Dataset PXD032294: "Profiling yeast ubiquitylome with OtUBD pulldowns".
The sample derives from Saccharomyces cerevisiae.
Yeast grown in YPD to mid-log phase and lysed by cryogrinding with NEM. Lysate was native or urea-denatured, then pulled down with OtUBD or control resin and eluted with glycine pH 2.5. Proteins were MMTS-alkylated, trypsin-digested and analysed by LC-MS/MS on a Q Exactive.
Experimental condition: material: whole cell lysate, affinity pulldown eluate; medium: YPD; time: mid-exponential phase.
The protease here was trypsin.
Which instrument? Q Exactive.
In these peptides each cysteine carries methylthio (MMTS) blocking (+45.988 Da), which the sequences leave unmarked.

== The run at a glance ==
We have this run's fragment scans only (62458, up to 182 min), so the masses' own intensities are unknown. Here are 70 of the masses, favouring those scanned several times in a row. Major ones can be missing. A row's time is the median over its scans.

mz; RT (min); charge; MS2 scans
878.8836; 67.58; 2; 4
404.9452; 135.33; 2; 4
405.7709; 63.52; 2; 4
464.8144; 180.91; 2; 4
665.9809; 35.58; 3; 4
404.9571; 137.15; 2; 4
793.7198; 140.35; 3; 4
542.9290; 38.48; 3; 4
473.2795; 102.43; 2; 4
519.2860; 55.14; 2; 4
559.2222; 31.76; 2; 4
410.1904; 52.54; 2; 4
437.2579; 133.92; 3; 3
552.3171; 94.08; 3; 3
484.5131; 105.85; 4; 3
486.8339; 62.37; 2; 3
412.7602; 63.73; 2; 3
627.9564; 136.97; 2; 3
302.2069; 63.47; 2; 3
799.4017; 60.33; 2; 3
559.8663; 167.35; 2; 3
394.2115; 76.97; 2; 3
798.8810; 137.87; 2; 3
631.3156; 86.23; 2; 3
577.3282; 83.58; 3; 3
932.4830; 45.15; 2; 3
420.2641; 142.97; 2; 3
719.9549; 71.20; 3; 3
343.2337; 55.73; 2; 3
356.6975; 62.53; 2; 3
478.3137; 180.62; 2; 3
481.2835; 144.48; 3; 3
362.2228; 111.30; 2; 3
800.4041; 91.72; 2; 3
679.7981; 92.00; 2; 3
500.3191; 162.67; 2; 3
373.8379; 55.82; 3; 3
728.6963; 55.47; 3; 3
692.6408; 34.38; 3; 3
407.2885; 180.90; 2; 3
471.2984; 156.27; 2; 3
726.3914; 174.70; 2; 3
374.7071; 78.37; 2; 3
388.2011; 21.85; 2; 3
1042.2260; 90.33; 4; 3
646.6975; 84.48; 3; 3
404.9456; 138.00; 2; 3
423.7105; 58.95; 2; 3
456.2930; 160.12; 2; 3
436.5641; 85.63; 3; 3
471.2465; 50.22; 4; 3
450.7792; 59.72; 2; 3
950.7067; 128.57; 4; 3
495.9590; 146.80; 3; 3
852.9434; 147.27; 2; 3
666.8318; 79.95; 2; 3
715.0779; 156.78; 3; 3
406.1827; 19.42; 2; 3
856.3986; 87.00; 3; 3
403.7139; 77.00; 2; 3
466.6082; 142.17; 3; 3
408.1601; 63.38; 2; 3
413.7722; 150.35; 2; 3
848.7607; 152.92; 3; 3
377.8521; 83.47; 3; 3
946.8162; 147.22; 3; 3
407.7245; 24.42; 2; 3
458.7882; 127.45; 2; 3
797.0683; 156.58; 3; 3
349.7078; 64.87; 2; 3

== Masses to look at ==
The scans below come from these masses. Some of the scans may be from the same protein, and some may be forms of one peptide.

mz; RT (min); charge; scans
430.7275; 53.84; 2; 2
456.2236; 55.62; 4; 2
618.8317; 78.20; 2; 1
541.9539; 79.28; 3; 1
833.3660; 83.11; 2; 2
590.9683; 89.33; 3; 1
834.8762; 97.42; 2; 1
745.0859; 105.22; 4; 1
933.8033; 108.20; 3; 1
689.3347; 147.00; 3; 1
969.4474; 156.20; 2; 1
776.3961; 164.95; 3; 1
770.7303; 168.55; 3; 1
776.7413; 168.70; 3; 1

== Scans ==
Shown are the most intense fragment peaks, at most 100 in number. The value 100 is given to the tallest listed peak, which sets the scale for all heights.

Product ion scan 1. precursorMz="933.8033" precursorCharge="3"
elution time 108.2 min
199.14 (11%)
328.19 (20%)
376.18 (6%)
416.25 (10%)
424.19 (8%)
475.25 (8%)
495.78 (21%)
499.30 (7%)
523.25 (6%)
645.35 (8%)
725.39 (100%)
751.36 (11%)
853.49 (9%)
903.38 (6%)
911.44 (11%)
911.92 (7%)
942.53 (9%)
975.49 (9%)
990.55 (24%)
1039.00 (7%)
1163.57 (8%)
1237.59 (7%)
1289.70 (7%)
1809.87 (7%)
Assignments:
  199.14 b(2)
  328.19 b(3)
  376.18 int(VEF)
  424.19 int(EFF)
  475.25 b(4)
  495.78 y(8)^2+
  499.30 y(4)
  523.25 int(VEFF)
  645.35 y(11)^2+
  725.39 y(6)
  751.36 b(6)
  853.49 y(7)
  911.44 y(16)^2+
  975.49 y(17)^2+
  990.55 y(8)
  1289.70 y(11)
  1809.87 b(16)
Ranked matches:
1) VVEFFEVKNDSTDLADHKPENPIR	0.90

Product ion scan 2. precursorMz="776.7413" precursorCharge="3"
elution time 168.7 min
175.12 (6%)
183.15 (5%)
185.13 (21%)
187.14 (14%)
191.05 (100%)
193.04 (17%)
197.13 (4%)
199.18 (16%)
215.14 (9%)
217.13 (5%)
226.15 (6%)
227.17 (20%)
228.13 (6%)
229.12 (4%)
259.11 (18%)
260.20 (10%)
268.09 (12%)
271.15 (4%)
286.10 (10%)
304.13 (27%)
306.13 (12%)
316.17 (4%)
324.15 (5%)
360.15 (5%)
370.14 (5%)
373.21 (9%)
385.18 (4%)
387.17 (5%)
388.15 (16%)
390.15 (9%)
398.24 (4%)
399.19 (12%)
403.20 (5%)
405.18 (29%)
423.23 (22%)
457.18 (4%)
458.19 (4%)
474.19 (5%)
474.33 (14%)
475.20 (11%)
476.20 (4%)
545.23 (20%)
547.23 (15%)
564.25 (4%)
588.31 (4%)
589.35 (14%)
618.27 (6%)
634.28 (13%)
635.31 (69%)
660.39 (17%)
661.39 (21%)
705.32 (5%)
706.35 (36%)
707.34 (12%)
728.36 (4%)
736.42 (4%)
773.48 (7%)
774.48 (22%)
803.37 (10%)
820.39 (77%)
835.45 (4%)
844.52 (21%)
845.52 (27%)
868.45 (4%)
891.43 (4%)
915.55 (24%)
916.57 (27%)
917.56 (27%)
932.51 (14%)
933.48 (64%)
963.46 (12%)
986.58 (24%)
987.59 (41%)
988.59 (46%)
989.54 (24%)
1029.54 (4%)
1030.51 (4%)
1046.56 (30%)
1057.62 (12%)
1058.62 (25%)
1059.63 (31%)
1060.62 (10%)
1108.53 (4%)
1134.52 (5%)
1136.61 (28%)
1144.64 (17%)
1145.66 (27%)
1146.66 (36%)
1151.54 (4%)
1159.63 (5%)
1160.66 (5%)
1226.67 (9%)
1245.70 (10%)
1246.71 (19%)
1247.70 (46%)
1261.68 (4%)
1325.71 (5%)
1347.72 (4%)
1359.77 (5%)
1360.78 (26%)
Assignments:
  175.12 y(1)
  185.13 b(2)
  360.15 int(PDF)
  423.23 y(3)
  635.31 y(5)
  706.35 y(6)
  803.37 y(7)-NH3
  820.39 y(7)
  933.48 y(8)
  1029.54 y(9)-NH3
  1046.56 y(9)
  1347.72 y(12)
Ranked matches:
1) AIM[+15.9949]SALDNFSTLILNAPDFTR selected as M+2	0.80
2) AIM[+15.9949]SALDN[+0.9840]FSTLILNAPDFTR selected as M+1	0.05
A deamidated peptide is hard to tell from a heavier isotope of the unmodified one.

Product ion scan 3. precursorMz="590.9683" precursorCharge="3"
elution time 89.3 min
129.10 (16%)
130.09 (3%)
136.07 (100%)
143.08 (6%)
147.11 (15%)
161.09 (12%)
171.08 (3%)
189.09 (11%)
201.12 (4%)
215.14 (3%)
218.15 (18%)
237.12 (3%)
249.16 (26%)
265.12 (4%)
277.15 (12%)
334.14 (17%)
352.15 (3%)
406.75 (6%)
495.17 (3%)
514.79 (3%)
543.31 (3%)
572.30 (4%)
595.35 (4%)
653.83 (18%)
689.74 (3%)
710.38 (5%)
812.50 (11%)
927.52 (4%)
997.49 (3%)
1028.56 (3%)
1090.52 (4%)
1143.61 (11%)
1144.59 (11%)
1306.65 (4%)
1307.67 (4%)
Assignments:
  129.10 y(1)-H2O
  130.09 y(1)-NH3
  136.07 immonium Y
  147.11 y(1)
  161.09 a(2)
  171.08 b(2)-H2O
  189.09 b(2)
  201.12 y(2)-NH3
  218.15 y(2)
  237.12 int(TY-CO)
  249.16 int(YL-CO)
  265.12 int(TY)
  277.15 int(YL)
  334.14 b(3)-H2O
  352.15 b(3)
  406.75 y(7)^2+
  514.79 y(9)^2+
  543.31 y(5)
  572.30 y(10)^2+
  653.83 y(11)^2+
  710.38 y(12)^2+
  812.50 y(7)
  927.52 y(8)
  1028.56 y(9)
  1143.61 y(10)
  1306.65 y(11)
Ranked matches:
1) STYLYN[+0.9840]TDLRPVEAK	0.99

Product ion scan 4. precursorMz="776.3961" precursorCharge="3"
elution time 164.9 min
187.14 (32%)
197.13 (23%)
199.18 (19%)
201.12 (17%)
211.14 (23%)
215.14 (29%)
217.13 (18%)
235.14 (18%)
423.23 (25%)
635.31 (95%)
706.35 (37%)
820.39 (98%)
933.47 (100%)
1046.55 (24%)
Assignments:
  187.14 int(TL-CO)
  197.13 int(TL-H2O)
  215.14 int(TL)
  423.23 y(3)
  635.31 y(5)
  706.35 y(6)
  820.39 y(7)
  933.47 y(8)
  1046.55 y(9)
Ranked matches:
1) AIM[+15.9949]SALDNFSTLILNAPDFTR selected as M+1	0.85

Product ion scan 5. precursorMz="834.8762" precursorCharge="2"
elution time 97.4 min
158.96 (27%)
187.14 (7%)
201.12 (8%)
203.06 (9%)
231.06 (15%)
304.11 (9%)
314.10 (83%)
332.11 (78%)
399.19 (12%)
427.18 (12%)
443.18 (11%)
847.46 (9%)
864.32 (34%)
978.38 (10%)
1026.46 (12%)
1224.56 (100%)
Assignments:
  203.06 a(2)
  231.06 b(2)
  304.11 a(3)
  314.10 b(3)-H2O
  332.11 b(3)
  427.18 b(4)-H2O
  443.18 int(PTED)
  1026.46 y(8)
  1224.56 y(10)
Ranked matches:
1) DDTIPTEDYEEITK	0.90

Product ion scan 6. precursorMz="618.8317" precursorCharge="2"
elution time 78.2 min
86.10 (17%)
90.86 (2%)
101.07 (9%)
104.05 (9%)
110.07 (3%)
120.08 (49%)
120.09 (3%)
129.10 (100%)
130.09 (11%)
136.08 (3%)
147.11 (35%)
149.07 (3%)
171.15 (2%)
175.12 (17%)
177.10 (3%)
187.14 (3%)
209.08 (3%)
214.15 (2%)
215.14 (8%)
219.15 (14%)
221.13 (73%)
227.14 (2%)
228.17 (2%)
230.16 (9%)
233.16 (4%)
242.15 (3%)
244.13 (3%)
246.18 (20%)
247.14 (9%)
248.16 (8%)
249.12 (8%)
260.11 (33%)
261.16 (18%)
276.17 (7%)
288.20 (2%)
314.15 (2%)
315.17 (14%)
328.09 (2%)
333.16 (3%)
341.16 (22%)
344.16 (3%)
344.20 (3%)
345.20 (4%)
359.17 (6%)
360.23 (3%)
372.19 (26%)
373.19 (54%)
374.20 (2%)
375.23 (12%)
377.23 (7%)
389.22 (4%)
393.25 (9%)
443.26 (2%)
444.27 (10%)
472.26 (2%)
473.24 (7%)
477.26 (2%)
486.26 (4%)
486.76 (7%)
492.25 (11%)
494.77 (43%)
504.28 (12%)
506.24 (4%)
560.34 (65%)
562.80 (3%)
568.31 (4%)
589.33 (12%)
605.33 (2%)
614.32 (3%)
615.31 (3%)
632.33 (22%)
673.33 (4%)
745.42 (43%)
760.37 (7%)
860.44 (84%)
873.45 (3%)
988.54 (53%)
Assignments:
  86.10 immonium L/I
  101.07 immonium Q
  120.08 immonium F
  175.12 y(1)
  214.15 int(LQ-CO)
  221.13 a(2)
  242.15 int(LQ)
  244.13 int(KD)
  249.12 b(2)
  276.17 int(FK)
  288.20 y(2)
  375.23 y(3)
  486.26 y(4)-H2O
  492.25 b(4)
  494.77 y(8)^2+
  504.28 y(4)
  568.31 y(9)^2+
  605.33 b(5)
  614.32 y(5)-H2O
  615.31 y(5)-NH3
  632.33 y(5)
  745.42 y(6)
  860.44 y(7)
  988.54 y(8)
Ranked matches:
1) TFKDLQESLR	0.99

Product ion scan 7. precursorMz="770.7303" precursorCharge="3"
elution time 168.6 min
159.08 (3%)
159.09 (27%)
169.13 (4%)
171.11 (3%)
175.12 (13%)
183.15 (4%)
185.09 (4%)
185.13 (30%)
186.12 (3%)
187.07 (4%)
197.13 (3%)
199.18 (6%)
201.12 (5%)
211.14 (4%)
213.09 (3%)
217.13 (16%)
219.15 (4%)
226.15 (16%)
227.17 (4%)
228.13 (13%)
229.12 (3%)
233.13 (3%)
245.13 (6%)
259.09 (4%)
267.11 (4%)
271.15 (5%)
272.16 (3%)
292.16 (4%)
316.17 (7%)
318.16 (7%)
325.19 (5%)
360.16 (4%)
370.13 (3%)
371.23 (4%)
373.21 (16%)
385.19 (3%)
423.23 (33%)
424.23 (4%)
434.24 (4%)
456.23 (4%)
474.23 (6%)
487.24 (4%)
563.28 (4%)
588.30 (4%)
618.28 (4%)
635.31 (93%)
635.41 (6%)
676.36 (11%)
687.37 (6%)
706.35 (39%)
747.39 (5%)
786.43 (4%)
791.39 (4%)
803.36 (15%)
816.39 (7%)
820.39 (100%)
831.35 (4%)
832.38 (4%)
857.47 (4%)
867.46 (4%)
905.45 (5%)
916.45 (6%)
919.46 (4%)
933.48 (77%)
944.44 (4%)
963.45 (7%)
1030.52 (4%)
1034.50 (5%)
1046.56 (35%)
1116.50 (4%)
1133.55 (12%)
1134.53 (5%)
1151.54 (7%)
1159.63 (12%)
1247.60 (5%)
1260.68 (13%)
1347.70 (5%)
Assignments:
  175.12 y(1)
  185.09 int(PD-CO)
  185.13 b(2)
  199.18 int(LI-CO)
  201.12 int(LD-CO)
  213.09 int(PD)
  227.17 int(LI)
  228.13 int(LN)
  229.12 int(LD)
  272.16 int(SAL)
  316.17 b(3)
  318.16 y(5)^2+
  360.16 int(PDF)
  385.19 b(4)-H2O
  423.23 y(3)
  456.23 b(5)-H2O
  474.23 b(5)
  618.28 y(5)-NH3
  635.31 y(5)
  706.35 y(6)
  803.36 y(7)-NH3
  816.39 b(8)
  820.39 y(7)
  916.45 y(8)-NH3
  933.48 y(8)
  963.45 b(9)
  1046.56 y(9)
  1151.54 b(11)
  1159.63 y(10)
  1260.68 y(11)
Ranked matches:
1) AIMSALDNFSTLILNAPDFTR	0.99

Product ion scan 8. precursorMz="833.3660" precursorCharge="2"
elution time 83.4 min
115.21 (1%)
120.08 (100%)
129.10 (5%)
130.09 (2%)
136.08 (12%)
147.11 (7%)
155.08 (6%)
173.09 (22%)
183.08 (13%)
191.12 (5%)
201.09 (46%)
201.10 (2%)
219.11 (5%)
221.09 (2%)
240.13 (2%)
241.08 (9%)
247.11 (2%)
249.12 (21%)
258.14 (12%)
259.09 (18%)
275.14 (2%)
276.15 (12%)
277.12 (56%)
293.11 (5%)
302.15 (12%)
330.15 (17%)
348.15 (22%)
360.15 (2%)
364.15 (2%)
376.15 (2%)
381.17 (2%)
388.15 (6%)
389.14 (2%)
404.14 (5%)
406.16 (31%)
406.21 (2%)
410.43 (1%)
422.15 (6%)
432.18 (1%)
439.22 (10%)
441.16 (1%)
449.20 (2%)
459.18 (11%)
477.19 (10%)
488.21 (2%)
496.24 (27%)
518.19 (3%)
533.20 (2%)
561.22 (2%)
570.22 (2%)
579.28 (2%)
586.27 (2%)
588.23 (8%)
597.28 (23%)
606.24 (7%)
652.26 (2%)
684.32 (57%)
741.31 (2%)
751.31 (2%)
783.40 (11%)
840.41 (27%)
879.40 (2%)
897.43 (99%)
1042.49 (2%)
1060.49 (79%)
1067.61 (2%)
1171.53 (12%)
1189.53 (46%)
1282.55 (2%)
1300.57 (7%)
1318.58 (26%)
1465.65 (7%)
Assignments:
  120.08 immonium F
  129.10 y(1)-H2O
  130.09 y(1)-NH3
  136.08 immonium Y
  147.11 y(1)
  173.09 a(2)
  183.08 b(2)-H2O
  191.12 int(AF-CO)
  201.09 b(2)
  219.11 int(AF)
  221.09 int(YG)
  241.08 int(EE-H2O)
  249.12 int(FE-CO)
  258.14 y(2)-H2O
  259.09 int(EE)
  276.15 y(2)
  277.12 int(FE)
  293.11 int(EY)
  330.15 b(3)-H2O
  348.15 b(3)
  388.15 int(FEE-H2O)
  404.14 int(EEY-H2O)
  406.16 int(FEE)
  422.15 int(EEY)
  439.22 y(3)
  459.18 b(4)-H2O
  477.19 b(4)
  496.24 y(4)
  579.28 y(5)-H2O
  586.27 y(11)-H2O^2+
  588.23 b(5)-H2O
  597.28 y(5)
  606.24 b(5)
  684.32 y(6)
  840.41 y(8)
  897.43 y(9)
  1042.49 y(10)-H2O
  1060.49 y(10)
  1171.53 y(11)-H2O
  1189.53 y(11)
  1300.57 y(12)-H2O
  1318.58 y(12)
  1465.65 y(13)
Ranked matches:
1) EAFEEYGGVSTGYEK	0.99

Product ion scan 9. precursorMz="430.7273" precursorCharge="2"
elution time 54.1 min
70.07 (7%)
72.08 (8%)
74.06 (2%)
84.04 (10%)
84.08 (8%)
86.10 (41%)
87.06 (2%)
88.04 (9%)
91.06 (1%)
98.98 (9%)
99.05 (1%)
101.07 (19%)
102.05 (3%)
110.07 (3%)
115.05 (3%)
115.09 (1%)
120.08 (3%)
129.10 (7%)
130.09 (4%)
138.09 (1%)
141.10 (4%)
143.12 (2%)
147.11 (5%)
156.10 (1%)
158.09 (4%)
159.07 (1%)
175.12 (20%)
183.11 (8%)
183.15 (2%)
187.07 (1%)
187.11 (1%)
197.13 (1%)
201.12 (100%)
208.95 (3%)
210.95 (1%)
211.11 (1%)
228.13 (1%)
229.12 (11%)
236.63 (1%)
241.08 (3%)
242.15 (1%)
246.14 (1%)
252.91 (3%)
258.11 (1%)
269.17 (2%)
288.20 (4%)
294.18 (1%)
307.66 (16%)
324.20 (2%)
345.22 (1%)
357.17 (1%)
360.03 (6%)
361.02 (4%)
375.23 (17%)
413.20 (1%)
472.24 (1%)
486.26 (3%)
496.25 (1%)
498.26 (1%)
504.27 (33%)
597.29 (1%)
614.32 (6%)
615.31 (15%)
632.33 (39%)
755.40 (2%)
Against scan 6, this peptide measures about 376.21 Da lighter. The peaks in common include that scan's y(1), y(2), y(3), y(4) and y(5). Moved by the same mass: scan 6's b(5) to 229.12 (b(2) here).
Assignments:
  84.04 immonium E-H2O
  86.10 immonium L/I
  88.04 a(1)
  101.07 immonium Q
  102.05 immonium E
  158.09 y(1)-NH3
  175.12 y(1)
  201.12 a(2)
  211.11 b(2)-H2O
  229.12 b(2)
  242.15 int(LQ)
  258.11 int(QE)
  288.20 y(2)
  307.66 y(5)-H2O^2+
  357.17 b(3)
  375.23 y(3)
  486.26 y(4)-H2O
  504.27 y(4)
  614.32 y(5)-H2O
  615.31 y(5)-NH3
  632.33 y(5)
Ranked matches:
1) DLQESLR	0.99

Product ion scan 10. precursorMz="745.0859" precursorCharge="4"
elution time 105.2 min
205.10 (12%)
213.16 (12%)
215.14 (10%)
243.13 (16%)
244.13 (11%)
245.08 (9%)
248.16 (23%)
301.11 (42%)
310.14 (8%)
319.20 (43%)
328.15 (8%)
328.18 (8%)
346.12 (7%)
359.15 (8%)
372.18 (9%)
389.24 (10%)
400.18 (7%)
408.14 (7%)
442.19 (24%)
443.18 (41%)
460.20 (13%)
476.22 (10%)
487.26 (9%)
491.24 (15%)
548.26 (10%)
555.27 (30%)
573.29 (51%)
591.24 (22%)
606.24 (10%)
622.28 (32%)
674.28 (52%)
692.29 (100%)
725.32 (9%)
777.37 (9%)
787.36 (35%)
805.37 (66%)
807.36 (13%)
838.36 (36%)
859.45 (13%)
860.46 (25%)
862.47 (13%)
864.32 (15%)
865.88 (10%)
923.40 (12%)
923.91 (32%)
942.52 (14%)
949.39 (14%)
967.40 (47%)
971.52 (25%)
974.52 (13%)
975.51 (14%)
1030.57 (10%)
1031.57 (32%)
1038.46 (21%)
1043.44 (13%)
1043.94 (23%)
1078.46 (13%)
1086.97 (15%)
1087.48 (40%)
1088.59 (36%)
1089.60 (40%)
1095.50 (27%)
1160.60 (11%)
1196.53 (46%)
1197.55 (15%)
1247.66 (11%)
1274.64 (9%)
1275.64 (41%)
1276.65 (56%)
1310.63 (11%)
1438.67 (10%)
Assignments:
  205.10 a(2)
  215.14 int(TI)
  243.13 int(EI)
  244.13 int(KD)
  245.08 int(ED)
  248.16 y(2)
  310.14 int(PTE-H2O)
  319.20 y(3)
  328.15 int(PTE)
  346.12 int(TED)
  359.15 int(KDD)
  408.14 int(EDY)
  443.18 int(PTED)
  460.20 int(KDDT)
  476.22 b(4)
  491.24 y(5)
  548.26 y(10)^2+
  591.24 b(5)
  606.24 int(PTEDY)
  622.28 y(6)
  674.28 b(6)-H2O
  692.29 b(6)
  787.36 b(7)-H2O
  805.37 b(7)
  838.36 y(8)
  865.88 y(15)^2+
  923.40 y(16)^2+
  949.39 y(9)-H2O
  967.40 y(9)
  1038.46 y(18)^2+
  1078.46 y(10)-NH3
  1086.97 y(19)^2+
  1095.50 y(10)
  1196.53 y(11)
  1438.67 y(13)
Ranked matches:
1) TMKDDTIPTEDYEEITKESEMGDATK	0.99

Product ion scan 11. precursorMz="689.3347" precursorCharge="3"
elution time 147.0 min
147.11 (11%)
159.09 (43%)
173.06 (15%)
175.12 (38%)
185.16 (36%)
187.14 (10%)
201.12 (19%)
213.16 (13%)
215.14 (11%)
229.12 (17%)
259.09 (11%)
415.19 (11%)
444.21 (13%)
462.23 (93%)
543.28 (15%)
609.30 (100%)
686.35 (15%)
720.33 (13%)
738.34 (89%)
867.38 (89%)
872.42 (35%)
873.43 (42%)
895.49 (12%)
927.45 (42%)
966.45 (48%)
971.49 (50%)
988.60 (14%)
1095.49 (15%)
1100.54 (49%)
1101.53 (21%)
Assignments:
  159.09 immonium W
  175.12 y(1)
  201.12 int(VE-CO)
  229.12 int(VE)
  259.09 int(EE)
  415.19 int(EWV)
  462.23 y(4)
  609.30 y(5)
  686.35 b(5)
  720.33 y(6)-H2O
  738.34 y(6)
  867.38 y(7)
  872.42 b(6)
  966.45 y(8)
  971.49 b(7)
  1095.49 y(9)
  1100.54 b(8)
Ranked matches:
1) KWLEEWVEVEEFGTER	0.99

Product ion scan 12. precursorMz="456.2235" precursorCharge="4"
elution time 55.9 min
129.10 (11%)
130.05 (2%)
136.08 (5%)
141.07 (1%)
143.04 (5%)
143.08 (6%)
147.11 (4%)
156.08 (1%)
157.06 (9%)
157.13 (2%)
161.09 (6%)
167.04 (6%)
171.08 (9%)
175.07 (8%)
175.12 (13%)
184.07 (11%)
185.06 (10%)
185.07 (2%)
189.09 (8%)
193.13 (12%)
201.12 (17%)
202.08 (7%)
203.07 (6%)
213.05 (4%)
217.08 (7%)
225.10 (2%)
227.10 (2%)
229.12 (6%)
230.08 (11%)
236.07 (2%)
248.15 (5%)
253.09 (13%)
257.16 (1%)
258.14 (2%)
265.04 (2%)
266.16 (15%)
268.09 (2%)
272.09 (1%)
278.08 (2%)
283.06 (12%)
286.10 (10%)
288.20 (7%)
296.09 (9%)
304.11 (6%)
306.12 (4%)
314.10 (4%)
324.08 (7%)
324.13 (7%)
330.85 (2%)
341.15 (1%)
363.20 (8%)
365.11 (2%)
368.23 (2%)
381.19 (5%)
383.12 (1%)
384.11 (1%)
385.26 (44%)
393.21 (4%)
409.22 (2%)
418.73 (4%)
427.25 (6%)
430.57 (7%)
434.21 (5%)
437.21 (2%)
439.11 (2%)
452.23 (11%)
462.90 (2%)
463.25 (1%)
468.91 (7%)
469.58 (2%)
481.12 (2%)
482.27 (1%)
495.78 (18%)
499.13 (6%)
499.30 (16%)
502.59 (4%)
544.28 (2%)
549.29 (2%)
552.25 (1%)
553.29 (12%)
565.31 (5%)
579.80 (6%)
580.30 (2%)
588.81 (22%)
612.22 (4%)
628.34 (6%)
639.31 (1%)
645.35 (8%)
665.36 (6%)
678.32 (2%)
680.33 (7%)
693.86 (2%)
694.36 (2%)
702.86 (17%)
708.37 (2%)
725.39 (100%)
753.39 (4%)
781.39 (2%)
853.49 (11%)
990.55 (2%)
Against scan 1, the neutral mass is about 977.52 Da lighter. The peaks in common include that scan's y(4), y(6), y(7), y(8), y(8)^2+ and y(11)^2+.
Assignments:
  161.09 int(ST-CO)
  171.08 int(ST-H2O)
  175.07 int(DS-CO)
  175.12 y(1)
  185.06 int(DS-H2O)
  189.09 int(ST)
  193.13 y(3)^2+
  201.12 int(DL-CO)
  202.08 a(2)
  203.07 int(DS)
  213.05 b(2)-NH3
  217.08 int(TD)
  225.10 int(DH-CO)
  227.10 int(PE)
  229.12 int(DL)
  230.08 b(2)
  253.09 int(DH)
  266.16 int(HK)
  286.10 int(DST-H2O)
  288.20 y(2)
  304.11 int(DST)
  324.13 int(ADH)
  330.85 y(8)^3+
  341.15 int(PEN)
  363.20 y(6)^2+
  368.23 y(3)-NH3
  381.19 int(DHK)
  385.26 y(3)
  418.73 y(7)-NH3^2+
  427.25 y(7)^2+
  430.57 y(11)^3+
  437.21 int(LADH)
  452.23 int(ADHK)
  468.91 y(12)^3+
  482.27 y(4)-NH3
  495.78 y(8)^2+
  499.30 y(4)
  502.59 y(13)^3+
  544.28 y(9)-H2O^2+
  553.29 y(9)^2+
  579.80 y(10)-H2O^2+
  580.30 y(10)-NH3^2+
  588.81 y(10)^2+
  628.34 y(5)
  645.35 y(11)^2+
  693.86 y(12)-H2O^2+
  694.36 y(12)-H2O^2+ isotope
  702.86 y(12)^2+
  708.37 y(6)-NH3
  725.39 y(6)
  753.39 y(13)^2+
  853.49 y(7)
  990.55 y(8)
Ranked matches:
1) NDSTDLADHKPENPIR	0.99

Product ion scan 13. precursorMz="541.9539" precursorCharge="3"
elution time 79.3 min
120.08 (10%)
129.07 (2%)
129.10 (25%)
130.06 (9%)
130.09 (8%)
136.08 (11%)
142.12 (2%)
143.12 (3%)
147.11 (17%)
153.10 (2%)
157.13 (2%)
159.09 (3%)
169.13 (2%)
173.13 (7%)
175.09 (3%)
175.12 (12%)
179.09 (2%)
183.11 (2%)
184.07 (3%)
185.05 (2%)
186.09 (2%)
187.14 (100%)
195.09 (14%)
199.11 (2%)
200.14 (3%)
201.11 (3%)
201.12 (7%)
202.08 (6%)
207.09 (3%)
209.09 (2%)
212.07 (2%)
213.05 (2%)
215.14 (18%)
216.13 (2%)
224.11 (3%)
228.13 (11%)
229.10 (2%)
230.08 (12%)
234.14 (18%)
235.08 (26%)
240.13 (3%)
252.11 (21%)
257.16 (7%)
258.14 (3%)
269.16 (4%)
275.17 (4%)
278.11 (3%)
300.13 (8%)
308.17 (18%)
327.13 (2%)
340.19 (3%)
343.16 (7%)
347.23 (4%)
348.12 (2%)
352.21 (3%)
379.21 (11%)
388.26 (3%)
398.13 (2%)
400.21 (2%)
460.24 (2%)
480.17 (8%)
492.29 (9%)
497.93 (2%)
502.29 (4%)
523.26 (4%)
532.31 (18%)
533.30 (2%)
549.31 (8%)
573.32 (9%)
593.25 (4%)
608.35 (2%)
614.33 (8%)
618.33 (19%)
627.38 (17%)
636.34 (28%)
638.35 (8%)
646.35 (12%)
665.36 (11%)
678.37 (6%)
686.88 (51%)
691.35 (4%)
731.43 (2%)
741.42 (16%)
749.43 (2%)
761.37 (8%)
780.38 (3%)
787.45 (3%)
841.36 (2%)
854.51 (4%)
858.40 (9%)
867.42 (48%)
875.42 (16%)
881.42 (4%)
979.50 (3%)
Assignments:
  129.10 y(1)-H2O
  130.09 y(1)-NH3
  147.11 y(1)
  186.09 int(GGA)
  195.09 b(2)
  201.12 y(4)-NH3^2+
  216.13 y(2)-H2O
  234.14 y(2)
  258.14 y(6)-NH3^2+
  308.17 b(3)
  343.16 int(LND)
  347.23 y(3)
  379.21 b(4)
  492.29 b(5)
  532.31 y(6)
  549.31 b(6)
  608.35 a(7)
  618.33 b(7)-H2O
  636.34 b(7)
  646.35 y(7)
  749.43 b(8)
  761.37 y(8)
  858.40 y(9)-NH3
  875.42 y(9)
Ranked matches:
1) GHLALGSLNDNGGAISK	0.99

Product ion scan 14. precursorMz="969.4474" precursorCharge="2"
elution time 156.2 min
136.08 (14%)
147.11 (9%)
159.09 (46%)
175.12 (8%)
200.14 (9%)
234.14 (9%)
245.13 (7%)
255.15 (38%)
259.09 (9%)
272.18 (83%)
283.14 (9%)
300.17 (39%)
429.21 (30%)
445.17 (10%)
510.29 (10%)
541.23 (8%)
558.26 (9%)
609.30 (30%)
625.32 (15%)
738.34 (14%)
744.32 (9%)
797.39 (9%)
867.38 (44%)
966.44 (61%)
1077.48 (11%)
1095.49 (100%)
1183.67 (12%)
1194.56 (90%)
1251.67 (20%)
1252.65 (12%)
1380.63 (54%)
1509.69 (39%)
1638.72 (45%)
Relative to scan 11, the neutral mass is about 128.10 Da lighter. Recurring here: that scan's y(1), y(5), y(6), y(7), y(8) and y(9). Shifted by that mass: that scan's b(5) to 558.26 (b(4) here).
Assignments:
  159.09 immonium W
  175.12 y(1)
  259.09 int(EE)
  272.18 a(2)
  300.17 b(2)
  429.21 b(3)
  445.17 int(EEW)
  558.26 b(4)
  609.30 y(5)
  738.34 y(6)
  867.38 y(7)
  966.44 y(8)
  1077.48 y(9)-H2O
  1095.49 y(9)
  1194.56 y(10)
  1380.63 y(11)
  1509.69 y(12)
  1638.72 y(13)
Ranked matches:
1) WLEEWVEVEEFGTER	0.99

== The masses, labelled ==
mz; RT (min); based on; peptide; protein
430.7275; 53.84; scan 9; DLQESLR; FUI1
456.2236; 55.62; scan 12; NDSTDLADHKPENPIR; FUI1
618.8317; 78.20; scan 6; TFKDLQESLR; FUI1
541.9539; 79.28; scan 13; GHLALGSLNDNGGAISK; FUI1
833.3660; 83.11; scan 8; EAFEEYGGVSTGYEK; FUI1
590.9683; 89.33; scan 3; STYLYN[+0.9840]TDLRPVEAK; FUI1
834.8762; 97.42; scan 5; DDTIPTEDYEEITK; FUI1
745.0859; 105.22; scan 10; TMKDDTIPTEDYEEITKESEMGDATK; FUI1
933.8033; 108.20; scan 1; VVEFFEVKNDSTDLADHKPENPIR; FUI1
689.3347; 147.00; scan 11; KWLEEWVEVEEFGTER; FUI1
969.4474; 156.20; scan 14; WLEEWVEVEEFGTER; FUI1
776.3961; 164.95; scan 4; AIM[+15.9949]SALDNFSTLILNAPDFTR selected as M+1; FUI1
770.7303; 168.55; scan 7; AIMSALDNFSTLILNAPDFTR; FUI1
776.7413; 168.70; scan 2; AIM[+15.9949]SALDNFSTLILNAPDFTR selected as M+2 (uncertain); FUI1

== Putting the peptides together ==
- Scans 1, 2, 3, 4, 5, 6, 7, 8, 9, 10, 11, 12, 13 and 14: 12 peptides of Uridine permease (FUI1, P38196). These scans cover residues 14-39, 75-123, 309-325, 335-355 and 605-635 of its 639 residues.